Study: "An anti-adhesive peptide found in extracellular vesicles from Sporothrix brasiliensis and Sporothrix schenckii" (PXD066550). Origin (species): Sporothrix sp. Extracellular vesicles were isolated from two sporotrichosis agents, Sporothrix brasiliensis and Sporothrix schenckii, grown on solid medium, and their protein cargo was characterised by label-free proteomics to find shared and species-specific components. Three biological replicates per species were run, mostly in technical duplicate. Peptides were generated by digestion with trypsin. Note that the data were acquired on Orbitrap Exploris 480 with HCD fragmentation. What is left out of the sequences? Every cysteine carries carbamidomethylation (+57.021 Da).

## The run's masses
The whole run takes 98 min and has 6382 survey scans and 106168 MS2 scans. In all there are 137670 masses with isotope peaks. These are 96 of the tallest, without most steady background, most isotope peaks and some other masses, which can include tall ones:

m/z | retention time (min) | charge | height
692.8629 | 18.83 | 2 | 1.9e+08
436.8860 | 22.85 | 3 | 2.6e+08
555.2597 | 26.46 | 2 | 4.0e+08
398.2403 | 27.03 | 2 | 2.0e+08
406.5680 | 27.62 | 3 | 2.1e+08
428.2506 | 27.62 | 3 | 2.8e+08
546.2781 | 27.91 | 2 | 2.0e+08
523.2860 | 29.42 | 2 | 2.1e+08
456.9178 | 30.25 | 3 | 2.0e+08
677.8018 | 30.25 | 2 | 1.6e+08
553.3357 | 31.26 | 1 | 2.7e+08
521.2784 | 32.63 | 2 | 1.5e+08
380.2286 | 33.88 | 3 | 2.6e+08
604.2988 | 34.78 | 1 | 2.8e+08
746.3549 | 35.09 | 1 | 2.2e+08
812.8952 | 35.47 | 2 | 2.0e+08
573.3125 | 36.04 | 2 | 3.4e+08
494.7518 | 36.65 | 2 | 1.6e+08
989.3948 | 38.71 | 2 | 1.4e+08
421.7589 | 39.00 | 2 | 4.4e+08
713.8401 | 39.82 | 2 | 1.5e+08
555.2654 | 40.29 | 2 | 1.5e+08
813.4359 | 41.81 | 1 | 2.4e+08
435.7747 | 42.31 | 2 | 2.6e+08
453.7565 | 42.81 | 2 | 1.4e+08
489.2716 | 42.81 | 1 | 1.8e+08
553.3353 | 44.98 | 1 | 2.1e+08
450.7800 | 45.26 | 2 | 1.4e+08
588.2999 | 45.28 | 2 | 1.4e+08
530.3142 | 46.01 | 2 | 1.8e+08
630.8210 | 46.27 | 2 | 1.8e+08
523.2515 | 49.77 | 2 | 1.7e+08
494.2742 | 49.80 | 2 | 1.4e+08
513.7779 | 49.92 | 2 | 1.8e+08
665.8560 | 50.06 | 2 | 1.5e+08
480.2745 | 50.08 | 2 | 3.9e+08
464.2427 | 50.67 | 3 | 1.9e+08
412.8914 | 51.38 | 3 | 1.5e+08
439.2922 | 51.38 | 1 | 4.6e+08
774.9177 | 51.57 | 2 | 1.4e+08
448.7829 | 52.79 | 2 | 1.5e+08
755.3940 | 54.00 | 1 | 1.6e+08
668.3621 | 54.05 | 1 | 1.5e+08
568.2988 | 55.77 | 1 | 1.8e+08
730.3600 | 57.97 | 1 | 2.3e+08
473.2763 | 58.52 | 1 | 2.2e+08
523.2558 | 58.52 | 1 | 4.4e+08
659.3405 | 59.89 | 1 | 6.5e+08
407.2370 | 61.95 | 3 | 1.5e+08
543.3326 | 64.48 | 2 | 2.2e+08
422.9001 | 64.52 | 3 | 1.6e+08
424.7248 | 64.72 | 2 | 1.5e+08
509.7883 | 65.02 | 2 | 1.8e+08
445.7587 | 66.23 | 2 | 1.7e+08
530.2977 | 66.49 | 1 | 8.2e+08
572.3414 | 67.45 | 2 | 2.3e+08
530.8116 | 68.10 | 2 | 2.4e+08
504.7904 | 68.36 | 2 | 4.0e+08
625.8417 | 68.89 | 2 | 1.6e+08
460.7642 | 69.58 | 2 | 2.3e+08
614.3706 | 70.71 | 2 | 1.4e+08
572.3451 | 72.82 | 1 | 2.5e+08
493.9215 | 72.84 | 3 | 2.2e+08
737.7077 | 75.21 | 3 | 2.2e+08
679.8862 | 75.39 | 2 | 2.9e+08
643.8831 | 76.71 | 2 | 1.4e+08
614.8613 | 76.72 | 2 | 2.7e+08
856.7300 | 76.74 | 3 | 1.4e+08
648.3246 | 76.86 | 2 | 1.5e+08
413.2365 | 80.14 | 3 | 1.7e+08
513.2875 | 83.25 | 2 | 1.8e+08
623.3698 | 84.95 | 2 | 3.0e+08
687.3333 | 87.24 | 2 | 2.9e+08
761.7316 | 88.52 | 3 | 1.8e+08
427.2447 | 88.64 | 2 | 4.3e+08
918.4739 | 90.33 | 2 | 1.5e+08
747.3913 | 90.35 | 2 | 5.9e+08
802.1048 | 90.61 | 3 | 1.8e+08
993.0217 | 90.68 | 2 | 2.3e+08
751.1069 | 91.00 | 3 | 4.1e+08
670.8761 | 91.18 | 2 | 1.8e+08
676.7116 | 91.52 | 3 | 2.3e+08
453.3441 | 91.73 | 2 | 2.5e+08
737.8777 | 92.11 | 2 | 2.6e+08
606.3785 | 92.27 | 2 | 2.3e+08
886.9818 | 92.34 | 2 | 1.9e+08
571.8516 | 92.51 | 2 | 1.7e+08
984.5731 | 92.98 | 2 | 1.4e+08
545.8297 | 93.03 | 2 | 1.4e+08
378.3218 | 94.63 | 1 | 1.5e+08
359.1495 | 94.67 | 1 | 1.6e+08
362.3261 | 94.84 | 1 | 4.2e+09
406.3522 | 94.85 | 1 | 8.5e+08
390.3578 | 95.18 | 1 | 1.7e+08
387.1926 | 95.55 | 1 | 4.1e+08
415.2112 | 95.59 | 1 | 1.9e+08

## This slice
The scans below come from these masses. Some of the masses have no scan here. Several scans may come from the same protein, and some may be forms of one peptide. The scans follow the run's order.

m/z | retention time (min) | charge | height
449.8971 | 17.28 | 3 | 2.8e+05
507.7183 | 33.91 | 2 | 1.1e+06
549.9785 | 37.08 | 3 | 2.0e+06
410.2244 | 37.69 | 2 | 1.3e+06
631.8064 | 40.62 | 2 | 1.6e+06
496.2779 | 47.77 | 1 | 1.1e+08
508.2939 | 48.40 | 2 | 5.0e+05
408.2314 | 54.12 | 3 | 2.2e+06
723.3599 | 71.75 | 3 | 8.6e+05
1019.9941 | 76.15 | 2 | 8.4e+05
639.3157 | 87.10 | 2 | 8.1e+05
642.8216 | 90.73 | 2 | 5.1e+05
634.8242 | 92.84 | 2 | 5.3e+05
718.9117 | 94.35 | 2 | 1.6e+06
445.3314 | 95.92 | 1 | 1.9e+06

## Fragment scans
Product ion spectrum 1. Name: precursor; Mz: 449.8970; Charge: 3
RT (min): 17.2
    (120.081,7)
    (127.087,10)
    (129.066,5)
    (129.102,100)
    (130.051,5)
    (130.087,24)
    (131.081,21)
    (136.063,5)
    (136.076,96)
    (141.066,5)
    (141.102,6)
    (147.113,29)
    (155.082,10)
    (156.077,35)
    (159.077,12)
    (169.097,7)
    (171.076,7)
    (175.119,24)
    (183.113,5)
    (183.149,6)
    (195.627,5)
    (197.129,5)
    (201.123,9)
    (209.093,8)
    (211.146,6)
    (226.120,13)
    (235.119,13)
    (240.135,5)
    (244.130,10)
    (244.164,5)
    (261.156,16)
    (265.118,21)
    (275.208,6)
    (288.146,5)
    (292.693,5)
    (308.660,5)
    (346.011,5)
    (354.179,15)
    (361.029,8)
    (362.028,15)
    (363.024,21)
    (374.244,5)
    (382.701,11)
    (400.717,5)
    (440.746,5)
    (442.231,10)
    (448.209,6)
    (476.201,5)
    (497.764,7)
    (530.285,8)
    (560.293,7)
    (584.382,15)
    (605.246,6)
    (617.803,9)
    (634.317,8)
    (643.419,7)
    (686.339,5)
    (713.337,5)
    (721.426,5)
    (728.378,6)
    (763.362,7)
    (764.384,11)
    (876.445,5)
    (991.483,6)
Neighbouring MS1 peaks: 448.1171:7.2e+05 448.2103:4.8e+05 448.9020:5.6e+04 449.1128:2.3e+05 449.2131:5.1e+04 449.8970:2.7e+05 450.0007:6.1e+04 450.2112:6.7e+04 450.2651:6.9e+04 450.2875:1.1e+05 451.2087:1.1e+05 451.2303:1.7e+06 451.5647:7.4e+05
Matches:
* IDKDLEEDSKR | 90%
Source protein: Guanine nucleotide-binding protein alpha-2 subunit (GPA2, A0ABP0B8A6, Sporothrix eucalyptigena)
Identified fragments: 175.119 = y(1); 195.627 = y(3)²⁺; 201.123 = a(2); 308.660 = y(5)-H2O²⁺; 560.293 = y(9)²⁺; 617.803 = y(10)²⁺; 634.317 = y(5); 763.362 = y(6); 876.445 = y(7); 991.483 = y(8)

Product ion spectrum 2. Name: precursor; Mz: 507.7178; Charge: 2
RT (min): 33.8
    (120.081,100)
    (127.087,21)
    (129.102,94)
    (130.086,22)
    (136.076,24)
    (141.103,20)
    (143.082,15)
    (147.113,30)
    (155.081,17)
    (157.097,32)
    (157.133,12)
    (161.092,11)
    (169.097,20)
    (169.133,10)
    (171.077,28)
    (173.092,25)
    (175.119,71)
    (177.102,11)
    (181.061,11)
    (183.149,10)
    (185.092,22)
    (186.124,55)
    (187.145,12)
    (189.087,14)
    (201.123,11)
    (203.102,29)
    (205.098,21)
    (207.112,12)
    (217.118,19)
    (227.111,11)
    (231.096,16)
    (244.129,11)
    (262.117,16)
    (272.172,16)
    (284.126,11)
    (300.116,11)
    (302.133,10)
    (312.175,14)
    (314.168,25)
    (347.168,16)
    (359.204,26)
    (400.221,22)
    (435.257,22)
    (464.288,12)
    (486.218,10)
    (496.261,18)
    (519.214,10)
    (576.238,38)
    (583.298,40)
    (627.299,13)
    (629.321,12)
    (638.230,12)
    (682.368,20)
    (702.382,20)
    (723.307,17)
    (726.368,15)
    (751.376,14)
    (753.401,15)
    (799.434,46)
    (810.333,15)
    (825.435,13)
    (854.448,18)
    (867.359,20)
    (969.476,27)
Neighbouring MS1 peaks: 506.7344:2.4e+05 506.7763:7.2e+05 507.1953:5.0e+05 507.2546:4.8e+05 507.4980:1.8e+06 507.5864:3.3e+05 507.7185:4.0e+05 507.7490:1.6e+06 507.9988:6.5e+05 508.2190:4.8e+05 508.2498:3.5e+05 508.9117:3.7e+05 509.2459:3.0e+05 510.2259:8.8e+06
Matches:
* FGSFGGDGDR | 99%
Source protein: MIF4G domain-containing protein (SEPCBS57363_002735, A0ABP0DL21, Sporothrix epigloea)
Identified fragments: 120.081 = F immonium; 175.119 = y(1); 177.102 = a(2); 205.098 = b(2); 262.117 = int FGG; 347.168 = y(3); 519.214 = y(5); 576.238 = y(6); 723.307 = y(7); 810.333 = y(8); 867.359 = y(9)
Apparently also in the isolation window: PSTEAIDDTKDTAVSHSPR (4+), giving 185.092 = b(2); 272.172 = y(2); 359.204 = y(3); 486.218 = b(5); 496.261 = y(4); 583.298 = y(5); 682.368 = y(6); 753.401 = y(7); 854.448 = y(8); 969.476 = y(9)

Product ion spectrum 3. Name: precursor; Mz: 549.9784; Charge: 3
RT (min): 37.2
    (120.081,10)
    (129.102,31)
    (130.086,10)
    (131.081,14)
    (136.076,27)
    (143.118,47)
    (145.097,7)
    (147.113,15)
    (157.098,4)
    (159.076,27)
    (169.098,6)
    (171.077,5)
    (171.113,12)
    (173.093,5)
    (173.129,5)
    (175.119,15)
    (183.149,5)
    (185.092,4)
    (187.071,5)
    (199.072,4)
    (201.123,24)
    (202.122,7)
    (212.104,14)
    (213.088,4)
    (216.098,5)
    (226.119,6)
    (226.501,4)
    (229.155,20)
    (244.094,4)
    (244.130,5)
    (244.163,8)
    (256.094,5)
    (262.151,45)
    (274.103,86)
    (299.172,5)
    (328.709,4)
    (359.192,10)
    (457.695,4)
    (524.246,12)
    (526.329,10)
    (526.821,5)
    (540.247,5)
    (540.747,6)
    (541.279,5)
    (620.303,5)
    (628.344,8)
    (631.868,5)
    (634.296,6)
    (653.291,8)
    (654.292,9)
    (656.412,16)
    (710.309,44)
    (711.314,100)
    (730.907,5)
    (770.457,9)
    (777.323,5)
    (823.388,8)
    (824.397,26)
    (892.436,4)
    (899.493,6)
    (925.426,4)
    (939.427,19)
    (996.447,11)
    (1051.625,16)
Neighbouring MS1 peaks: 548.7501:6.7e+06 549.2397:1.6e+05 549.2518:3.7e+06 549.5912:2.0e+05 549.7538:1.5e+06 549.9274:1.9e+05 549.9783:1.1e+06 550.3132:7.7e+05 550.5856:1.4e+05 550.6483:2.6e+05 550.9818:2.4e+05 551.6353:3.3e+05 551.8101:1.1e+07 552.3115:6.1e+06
Matches:
* GIQSPNPALNPAVNKK | 90%
Source protein: MIF4G domain-containing protein (SEPCBS57363_002735, A0ABP0DL21, Sporothrix epigloea)
Identified fragments: 129.102 = y(1)-H2O; 130.086 = y(1)-NH3; 143.118 = a(2); 147.113 = y(1); 171.113 = b(2); 299.172 = b(3); 328.709 = y(6)²⁺; 631.868 = y(12)²⁺; 656.412 = y(6); 730.907 = y(14)-NH3²⁺; 770.457 = y(7); 1051.625 = y(10)

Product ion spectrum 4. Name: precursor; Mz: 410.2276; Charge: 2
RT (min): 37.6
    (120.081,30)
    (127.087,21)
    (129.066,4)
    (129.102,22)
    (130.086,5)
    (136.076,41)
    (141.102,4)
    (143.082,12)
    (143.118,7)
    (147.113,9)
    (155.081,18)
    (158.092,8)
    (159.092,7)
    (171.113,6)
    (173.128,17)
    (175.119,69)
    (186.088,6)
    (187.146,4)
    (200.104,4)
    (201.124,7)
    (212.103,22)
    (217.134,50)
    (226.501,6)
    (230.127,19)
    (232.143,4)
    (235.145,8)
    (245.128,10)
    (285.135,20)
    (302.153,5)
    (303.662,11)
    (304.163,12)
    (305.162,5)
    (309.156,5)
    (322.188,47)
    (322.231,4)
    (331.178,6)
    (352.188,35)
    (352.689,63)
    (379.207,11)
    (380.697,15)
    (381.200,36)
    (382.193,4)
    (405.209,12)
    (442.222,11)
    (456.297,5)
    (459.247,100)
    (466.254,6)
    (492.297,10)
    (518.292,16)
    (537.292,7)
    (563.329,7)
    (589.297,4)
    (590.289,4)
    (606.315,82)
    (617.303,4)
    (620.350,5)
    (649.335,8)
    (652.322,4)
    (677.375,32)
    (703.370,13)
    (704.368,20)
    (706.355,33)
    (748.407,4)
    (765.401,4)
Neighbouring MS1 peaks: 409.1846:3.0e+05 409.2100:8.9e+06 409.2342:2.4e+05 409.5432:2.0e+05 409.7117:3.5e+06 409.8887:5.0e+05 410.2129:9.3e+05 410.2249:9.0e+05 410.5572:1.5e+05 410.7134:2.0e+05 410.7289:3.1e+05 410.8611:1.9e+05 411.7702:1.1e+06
Matches:
* LGMLTER | 90%
Source protein: MIF4G domain-containing protein (SEPCBS57363_002735, A0ABP0DL21, Sporothrix epigloea)
Identified fragments: 143.118 = a(2); 158.092 = y(1)-NH3; 171.113 = b(2); 175.119 = y(1); 302.153 = b(3); 304.163 = y(2); 405.209 = y(3); 518.292 = y(4); 649.335 = y(5); 706.355 = y(6)

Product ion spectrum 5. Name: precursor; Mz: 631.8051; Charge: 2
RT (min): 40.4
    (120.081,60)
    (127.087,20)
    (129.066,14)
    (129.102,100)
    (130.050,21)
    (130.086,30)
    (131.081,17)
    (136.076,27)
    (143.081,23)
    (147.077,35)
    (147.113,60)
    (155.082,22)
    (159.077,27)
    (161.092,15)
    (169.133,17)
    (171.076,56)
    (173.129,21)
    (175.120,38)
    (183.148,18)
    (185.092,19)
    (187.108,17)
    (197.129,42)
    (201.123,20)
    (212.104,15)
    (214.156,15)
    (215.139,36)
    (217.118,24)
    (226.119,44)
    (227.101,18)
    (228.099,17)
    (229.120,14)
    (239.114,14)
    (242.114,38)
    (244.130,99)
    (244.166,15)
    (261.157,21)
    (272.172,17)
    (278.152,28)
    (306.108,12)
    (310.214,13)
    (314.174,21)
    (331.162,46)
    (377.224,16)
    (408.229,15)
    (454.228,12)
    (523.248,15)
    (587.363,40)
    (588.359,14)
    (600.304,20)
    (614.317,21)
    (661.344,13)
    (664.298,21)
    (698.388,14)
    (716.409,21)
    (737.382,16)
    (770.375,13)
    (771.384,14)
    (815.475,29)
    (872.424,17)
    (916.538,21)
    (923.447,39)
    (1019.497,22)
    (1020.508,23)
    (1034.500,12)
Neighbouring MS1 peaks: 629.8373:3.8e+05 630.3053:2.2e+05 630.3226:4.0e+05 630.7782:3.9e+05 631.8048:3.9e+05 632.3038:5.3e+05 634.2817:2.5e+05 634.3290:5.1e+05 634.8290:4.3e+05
Matches:
* NPQGETIDFNK | 99%
Source protein: MIF4G domain-containing protein (SEPCBS57363_002735, A0ABP0DL21, Sporothrix epigloea)
Identified fragments: 120.081 = F immonium; 129.102 = y(1)-H2O; 130.086 = y(1)-NH3; 147.113 = y(1); 212.104 = b(2); 244.130 = y(2)-NH3; 261.157 = y(2); 408.229 = y(3); 523.248 = y(4); 737.382 = y(6); 923.447 = y(8)

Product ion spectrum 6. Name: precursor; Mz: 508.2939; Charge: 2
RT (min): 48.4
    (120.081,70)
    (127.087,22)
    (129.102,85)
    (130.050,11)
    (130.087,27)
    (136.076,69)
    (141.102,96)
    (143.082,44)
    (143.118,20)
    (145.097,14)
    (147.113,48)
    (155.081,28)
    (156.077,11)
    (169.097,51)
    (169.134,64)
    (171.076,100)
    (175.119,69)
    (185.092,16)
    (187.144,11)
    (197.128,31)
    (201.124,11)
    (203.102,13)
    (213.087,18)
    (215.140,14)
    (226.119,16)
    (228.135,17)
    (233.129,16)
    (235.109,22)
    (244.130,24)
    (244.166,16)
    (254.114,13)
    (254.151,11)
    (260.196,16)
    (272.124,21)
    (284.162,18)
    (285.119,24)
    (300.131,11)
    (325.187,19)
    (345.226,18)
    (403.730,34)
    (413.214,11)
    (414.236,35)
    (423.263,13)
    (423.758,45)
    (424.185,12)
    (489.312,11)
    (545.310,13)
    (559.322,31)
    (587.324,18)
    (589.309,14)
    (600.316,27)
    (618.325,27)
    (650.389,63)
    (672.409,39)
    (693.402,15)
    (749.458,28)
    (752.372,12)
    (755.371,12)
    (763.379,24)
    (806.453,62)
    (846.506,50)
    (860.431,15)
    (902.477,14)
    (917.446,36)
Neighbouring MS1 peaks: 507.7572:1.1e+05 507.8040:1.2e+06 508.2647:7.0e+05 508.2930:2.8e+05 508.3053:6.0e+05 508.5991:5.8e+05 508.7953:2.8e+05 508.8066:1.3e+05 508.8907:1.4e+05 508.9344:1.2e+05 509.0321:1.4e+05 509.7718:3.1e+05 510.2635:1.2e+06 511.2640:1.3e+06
Matches:
* ETILNNALK | 90%
Source protein: Guanine nucleotide-binding protein alpha-2 subunit (GPA2, A0ABP0B8A6, Sporothrix eucalyptigena)
Identified fragments: 129.102 = y(1)-H2O; 130.087 = y(1)-NH3; 147.113 = y(1); 203.102 = a(2); 213.087 = b(2)-H2O; 260.196 = y(2); 559.322 = y(5); 672.409 = y(6)

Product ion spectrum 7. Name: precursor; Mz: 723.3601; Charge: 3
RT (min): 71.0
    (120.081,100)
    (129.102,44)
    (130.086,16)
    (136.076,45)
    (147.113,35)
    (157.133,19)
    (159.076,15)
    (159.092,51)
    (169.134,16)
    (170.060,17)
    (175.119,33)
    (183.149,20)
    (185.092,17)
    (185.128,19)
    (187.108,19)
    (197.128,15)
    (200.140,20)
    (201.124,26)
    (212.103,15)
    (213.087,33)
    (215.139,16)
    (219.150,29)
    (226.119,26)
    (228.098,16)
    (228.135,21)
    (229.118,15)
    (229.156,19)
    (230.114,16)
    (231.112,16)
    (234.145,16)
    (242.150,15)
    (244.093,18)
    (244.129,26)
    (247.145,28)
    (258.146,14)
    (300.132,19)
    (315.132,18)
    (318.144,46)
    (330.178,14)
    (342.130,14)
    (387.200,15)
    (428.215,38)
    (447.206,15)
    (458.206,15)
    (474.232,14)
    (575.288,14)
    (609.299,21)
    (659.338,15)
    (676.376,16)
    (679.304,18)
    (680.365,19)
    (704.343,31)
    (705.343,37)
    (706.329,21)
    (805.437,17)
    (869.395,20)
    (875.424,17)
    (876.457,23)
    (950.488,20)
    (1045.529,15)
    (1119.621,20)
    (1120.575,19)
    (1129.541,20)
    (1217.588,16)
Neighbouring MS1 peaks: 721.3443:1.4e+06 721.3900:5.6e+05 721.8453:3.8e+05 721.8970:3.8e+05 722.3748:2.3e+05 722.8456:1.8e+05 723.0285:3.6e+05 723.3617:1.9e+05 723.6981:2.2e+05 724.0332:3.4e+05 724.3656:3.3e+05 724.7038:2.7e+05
Matches:
* KLVDYETTPDEAEIESLSK selected as M+1 | 75%
Source protein: MIF4G domain-containing protein (SEPCBS57363_002735, A0ABP0DL21, Sporothrix epigloea), if the peptide is right
Identified fragments: 129.102 = y(1)-H2O; 130.086 = y(1)-NH3; 136.076 = Y immonium; 147.113 = y(1); 234.145 = y(2); 330.178 = y(6)-NH3²⁺; 609.299 = y(11)²⁺; 676.376 = y(6); 805.437 = y(7); 876.457 = y(8); 950.488 = b(8); 1217.588 = y(11)

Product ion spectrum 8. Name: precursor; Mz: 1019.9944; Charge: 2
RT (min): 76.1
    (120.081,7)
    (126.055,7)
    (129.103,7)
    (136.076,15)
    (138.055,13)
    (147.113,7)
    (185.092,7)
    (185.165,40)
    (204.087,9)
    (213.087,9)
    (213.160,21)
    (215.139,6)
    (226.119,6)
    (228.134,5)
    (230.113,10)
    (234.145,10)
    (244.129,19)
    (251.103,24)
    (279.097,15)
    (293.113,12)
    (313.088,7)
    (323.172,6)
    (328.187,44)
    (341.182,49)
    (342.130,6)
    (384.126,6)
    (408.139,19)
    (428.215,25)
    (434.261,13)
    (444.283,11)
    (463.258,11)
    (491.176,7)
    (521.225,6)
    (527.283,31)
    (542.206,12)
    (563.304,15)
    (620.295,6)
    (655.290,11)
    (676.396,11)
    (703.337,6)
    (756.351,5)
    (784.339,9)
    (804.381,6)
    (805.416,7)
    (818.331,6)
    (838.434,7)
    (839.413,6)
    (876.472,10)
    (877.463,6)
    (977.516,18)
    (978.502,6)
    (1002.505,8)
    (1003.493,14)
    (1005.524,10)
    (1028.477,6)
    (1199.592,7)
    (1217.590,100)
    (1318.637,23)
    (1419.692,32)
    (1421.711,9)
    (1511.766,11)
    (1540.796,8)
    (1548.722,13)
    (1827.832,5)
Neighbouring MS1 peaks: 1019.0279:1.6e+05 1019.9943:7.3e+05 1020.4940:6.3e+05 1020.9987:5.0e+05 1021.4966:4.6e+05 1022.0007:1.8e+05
Matches:
* LVDYETTPDEAEIESLSK | 99%
Source protein: MIF4G domain-containing protein (SEPCBS57363_002735, A0ABP0DL21, Sporothrix epigloea)
Identified fragments: 129.103 = y(1)-H2O; 136.076 = Y immonium; 147.113 = y(1); 185.092 = int PD-CO; 185.165 = a(2); 213.087 = int PD; 213.160 = b(2); 234.145 = y(2); 251.103 = int DY-CO; 279.097 = int DY; 293.113 = int YE; 328.187 = b(3); 342.130 = int PDE; 408.139 = int DYE; 434.261 = y(4); 542.206 = int PDEAE; 563.304 = y(5); 620.295 = b(5); 655.290 = int PDEAEI; 676.396 = y(6); 703.337 = b(6)-H2O; 804.381 = b(7)-H2O; 876.472 = y(8); 1199.592 = y(11)-H2O; 1217.590 = y(11); 1318.637 = y(12); 1419.692 = y(13); 1548.722 = y(14)

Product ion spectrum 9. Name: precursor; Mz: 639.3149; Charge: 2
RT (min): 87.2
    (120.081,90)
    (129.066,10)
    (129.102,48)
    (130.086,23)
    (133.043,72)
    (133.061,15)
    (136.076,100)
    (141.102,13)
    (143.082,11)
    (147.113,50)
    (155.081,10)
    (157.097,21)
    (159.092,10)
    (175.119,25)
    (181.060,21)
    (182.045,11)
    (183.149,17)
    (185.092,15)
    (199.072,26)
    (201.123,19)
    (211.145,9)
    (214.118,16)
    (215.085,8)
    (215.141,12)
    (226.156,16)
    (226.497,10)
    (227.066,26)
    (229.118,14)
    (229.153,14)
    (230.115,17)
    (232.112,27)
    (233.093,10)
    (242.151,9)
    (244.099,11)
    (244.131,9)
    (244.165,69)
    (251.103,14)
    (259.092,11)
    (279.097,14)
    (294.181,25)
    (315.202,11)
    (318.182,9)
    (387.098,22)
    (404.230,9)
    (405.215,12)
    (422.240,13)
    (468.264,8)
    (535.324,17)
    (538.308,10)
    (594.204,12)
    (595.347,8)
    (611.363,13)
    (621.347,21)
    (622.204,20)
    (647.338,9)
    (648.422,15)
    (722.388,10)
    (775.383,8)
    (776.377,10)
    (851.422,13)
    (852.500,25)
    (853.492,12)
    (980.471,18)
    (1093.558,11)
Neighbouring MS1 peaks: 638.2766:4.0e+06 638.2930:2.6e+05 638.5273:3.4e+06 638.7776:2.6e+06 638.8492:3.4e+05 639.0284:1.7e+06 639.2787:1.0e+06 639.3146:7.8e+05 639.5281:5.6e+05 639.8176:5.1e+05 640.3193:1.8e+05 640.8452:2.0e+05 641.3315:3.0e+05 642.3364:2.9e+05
Matches:
* YDM(ox)GFLLQFK | 90%
Source protein: MIF4G domain-containing protein (SEPCBS57363_002735, A0ABP0DL21, Sporothrix epigloea)
Identified fragments: 120.081 = F immonium; 129.102 = y(1)-H2O; 130.086 = y(1)-NH3; 136.076 = Y immonium; 147.113 = y(1); 251.103 = a(2); 279.097 = b(2); 294.181 = y(2); 318.182 = int GFL; 404.230 = y(3)-H2O; 405.215 = y(3)-NH3; 422.240 = y(3); 535.324 = y(4); 852.500 = y(7)
Apparently also in the isolation window: SPLEEFADTLR (2+), giving 175.119 = y(1); 185.092 = b(2); 722.388 = y(6); 851.422 = y(7); 980.471 = y(8); 1093.558 = y(9)

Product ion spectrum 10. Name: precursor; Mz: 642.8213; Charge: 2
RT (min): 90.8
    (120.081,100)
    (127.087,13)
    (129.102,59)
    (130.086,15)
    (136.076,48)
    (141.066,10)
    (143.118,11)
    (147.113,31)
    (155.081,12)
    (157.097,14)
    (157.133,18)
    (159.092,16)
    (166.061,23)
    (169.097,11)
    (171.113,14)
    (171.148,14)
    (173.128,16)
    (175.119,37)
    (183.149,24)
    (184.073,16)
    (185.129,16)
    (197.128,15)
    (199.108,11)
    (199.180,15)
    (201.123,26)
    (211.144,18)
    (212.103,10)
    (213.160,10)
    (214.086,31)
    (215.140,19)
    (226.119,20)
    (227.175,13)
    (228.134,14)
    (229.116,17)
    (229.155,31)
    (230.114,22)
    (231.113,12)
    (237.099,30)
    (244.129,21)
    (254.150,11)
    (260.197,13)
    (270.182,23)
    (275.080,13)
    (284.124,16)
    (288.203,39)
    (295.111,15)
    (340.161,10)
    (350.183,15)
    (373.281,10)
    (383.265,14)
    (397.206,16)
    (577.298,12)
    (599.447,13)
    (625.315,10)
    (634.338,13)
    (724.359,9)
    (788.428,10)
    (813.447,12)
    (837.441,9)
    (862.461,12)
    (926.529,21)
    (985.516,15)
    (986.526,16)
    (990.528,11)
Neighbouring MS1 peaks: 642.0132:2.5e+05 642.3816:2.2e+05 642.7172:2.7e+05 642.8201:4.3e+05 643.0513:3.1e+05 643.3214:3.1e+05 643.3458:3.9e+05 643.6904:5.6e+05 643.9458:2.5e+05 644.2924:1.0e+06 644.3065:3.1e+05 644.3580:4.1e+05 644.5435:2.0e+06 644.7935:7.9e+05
Matches:
* FM(ox)LM(ox)DIVDLR | 90%
Source protein: a variant or close relative of MIF4G domain-containing protein (SEPCBS57363_002735, A0ABP0DL21, Sporothrix epigloea)
Identified fragments: 120.081 = F immonium; 175.119 = y(1); 231.113 = b(2)-CH4SO; 288.203 = y(2); 295.111 = b(2); 813.447 = y(7)-CH4SO; 926.529 = y(8)-CH4SO; 990.528 = y(8)

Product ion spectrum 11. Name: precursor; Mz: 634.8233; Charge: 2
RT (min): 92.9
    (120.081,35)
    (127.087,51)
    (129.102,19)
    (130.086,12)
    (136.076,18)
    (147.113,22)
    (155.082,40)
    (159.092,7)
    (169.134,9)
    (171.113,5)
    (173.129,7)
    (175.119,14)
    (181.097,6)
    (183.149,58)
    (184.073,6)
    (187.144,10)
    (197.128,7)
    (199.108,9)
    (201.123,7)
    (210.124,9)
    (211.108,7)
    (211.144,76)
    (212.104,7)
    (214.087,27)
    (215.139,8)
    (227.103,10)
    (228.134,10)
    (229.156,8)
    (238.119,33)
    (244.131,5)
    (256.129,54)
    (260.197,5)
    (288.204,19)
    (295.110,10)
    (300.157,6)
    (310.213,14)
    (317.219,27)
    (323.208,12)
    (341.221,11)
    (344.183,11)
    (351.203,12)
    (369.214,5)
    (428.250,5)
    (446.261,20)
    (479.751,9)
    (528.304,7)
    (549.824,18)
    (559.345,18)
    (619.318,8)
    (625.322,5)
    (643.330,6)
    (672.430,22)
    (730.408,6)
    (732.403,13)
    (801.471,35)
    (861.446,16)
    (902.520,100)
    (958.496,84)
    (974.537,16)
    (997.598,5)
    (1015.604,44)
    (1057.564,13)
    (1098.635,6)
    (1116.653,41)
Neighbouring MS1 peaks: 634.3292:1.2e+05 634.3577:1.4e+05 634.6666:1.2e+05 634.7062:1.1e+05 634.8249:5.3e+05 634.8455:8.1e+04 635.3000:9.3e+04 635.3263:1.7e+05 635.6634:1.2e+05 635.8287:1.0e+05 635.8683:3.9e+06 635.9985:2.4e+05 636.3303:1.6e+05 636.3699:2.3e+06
Against scan 10, this peptide measures about 16.00 Da lighter. Shared peaks include scan 10's b(2), y(1) and y(2). Moved by the same mass: that scan's y(8) to 974.537.
Matches:
* FM(ox)LMDIVDLR | 90%
Source protein: a variant or close relative of MIF4G domain-containing protein (SEPCBS57363_002735, A0ABP0DL21, Sporothrix epigloea)
Identified fragments: 120.081 = F immonium; 175.119 = y(1); 288.204 = y(2); 295.110 = b(2); 730.408 = y(6); 861.446 = y(7); 974.537 = y(8); 1057.564 = y(9)-CH4SO

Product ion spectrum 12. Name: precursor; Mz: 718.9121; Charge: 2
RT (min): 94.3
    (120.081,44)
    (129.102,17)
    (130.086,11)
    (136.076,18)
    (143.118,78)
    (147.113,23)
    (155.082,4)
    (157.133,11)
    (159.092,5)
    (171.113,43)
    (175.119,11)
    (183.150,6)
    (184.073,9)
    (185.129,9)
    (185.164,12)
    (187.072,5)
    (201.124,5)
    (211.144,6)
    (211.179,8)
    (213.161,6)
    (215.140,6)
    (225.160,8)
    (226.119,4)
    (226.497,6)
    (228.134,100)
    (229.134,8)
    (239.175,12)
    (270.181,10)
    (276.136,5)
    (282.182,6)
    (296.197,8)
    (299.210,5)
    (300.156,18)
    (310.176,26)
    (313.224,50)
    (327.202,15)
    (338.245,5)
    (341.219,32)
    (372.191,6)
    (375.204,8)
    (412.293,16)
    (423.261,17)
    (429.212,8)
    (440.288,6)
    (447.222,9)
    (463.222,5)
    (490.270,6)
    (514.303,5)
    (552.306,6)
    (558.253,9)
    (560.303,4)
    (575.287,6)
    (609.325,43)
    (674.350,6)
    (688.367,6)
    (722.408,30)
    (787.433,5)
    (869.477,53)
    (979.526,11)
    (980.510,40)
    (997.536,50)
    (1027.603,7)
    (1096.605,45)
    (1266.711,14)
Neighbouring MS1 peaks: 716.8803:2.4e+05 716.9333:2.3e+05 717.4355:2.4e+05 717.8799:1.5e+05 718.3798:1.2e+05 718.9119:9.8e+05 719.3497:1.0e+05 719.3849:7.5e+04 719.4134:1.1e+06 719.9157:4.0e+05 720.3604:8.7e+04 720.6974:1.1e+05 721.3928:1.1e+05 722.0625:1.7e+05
Matches:
* GLGLVQFIGELYK | 99%
Source protein: MIF4G domain-containing protein (SEPCBS57363_002735, A0ABP0DL21, Sporothrix epigloea)
Identified fragments: 120.081 = F immonium; 129.102 = y(1)-H2O; 130.086 = y(1)-NH3; 136.076 = Y immonium; 143.118 = a(2); 147.113 = y(1); 171.113 = b(2); 185.164 = int LV-CO; 187.072 = int GE; 213.161 = int LV; 228.134 = b(3); 270.181 = int GLV; 276.136 = int QF; 300.156 = int IGE; 310.176 = y(2); 313.224 = a(4); 341.219 = b(4); 375.204 = int VQF; 412.293 = a(5); 423.261 = y(3); 440.288 = b(5); 447.222 = int FIGE; 463.222 = int GELY; 490.270 = y(8)-H2O²⁺; 552.306 = y(4); 609.325 = y(5); 722.408 = y(6); 869.477 = y(7); 979.526 = y(8)-H2O; 980.510 = y(8)-NH3; 997.536 = y(8); 1096.605 = y(9); 1266.711 = y(11)

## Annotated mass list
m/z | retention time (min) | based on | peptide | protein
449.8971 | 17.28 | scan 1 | IDKDLEEDSKR | GPA2
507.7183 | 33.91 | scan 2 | FGSFGGDGDR | MIF4G domain-containing protein (A0ABP0DL21)
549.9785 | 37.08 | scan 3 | GIQSPNPALNPAVNKK | MIF4G domain-containing protein (A0ABP0DL21)
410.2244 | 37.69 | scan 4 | LGMLTER | MIF4G domain-containing protein (A0ABP0DL21)
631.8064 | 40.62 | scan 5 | NPQGETIDFNK | MIF4G domain-containing protein (A0ABP0DL21)
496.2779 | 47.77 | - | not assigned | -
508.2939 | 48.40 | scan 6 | ETILNNALK | GPA2
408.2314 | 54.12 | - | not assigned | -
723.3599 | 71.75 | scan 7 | KLVDYETTPDEAEIESLSK selected as M+1 (uncertain) | MIF4G domain-containing protein (A0ABP0DL21), if the peptide is right
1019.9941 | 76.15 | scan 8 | LVDYETTPDEAEIESLSK | MIF4G domain-containing protein (A0ABP0DL21)
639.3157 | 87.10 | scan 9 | YDM(ox)GFLLQFK | MIF4G domain-containing protein (A0ABP0DL21)
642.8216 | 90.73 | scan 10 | FM(ox)LM(ox)DIVDLR | a variant or close relative of MIF4G domain-containing protein (A0ABP0DL21)
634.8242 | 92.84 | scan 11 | FM(ox)LMDIVDLR | a variant or close relative of MIF4G domain-containing protein (A0ABP0DL21)
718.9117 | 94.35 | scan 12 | GLGLVQFIGELYK | MIF4G domain-containing protein (A0ABP0DL21)
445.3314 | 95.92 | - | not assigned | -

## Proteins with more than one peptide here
- Scans 1 and 6: 2 peptides of Guanine nucleotide-binding protein alpha-2 subunit (GPA2, A0ABP0B8A6, Sporothrix eucalyptigena). These scans cover residues 17-27 and 337-345 of its 350 residues.
- Scans 2, 3, 4, 5, 8, 9, 10, 11 and 12: 8 peptides of MIF4G domain-containing protein (SEPCBS57363_002735, A0ABP0DL21, Sporothrix epigloea) or of its close relatives. Scan 7 may belong here too.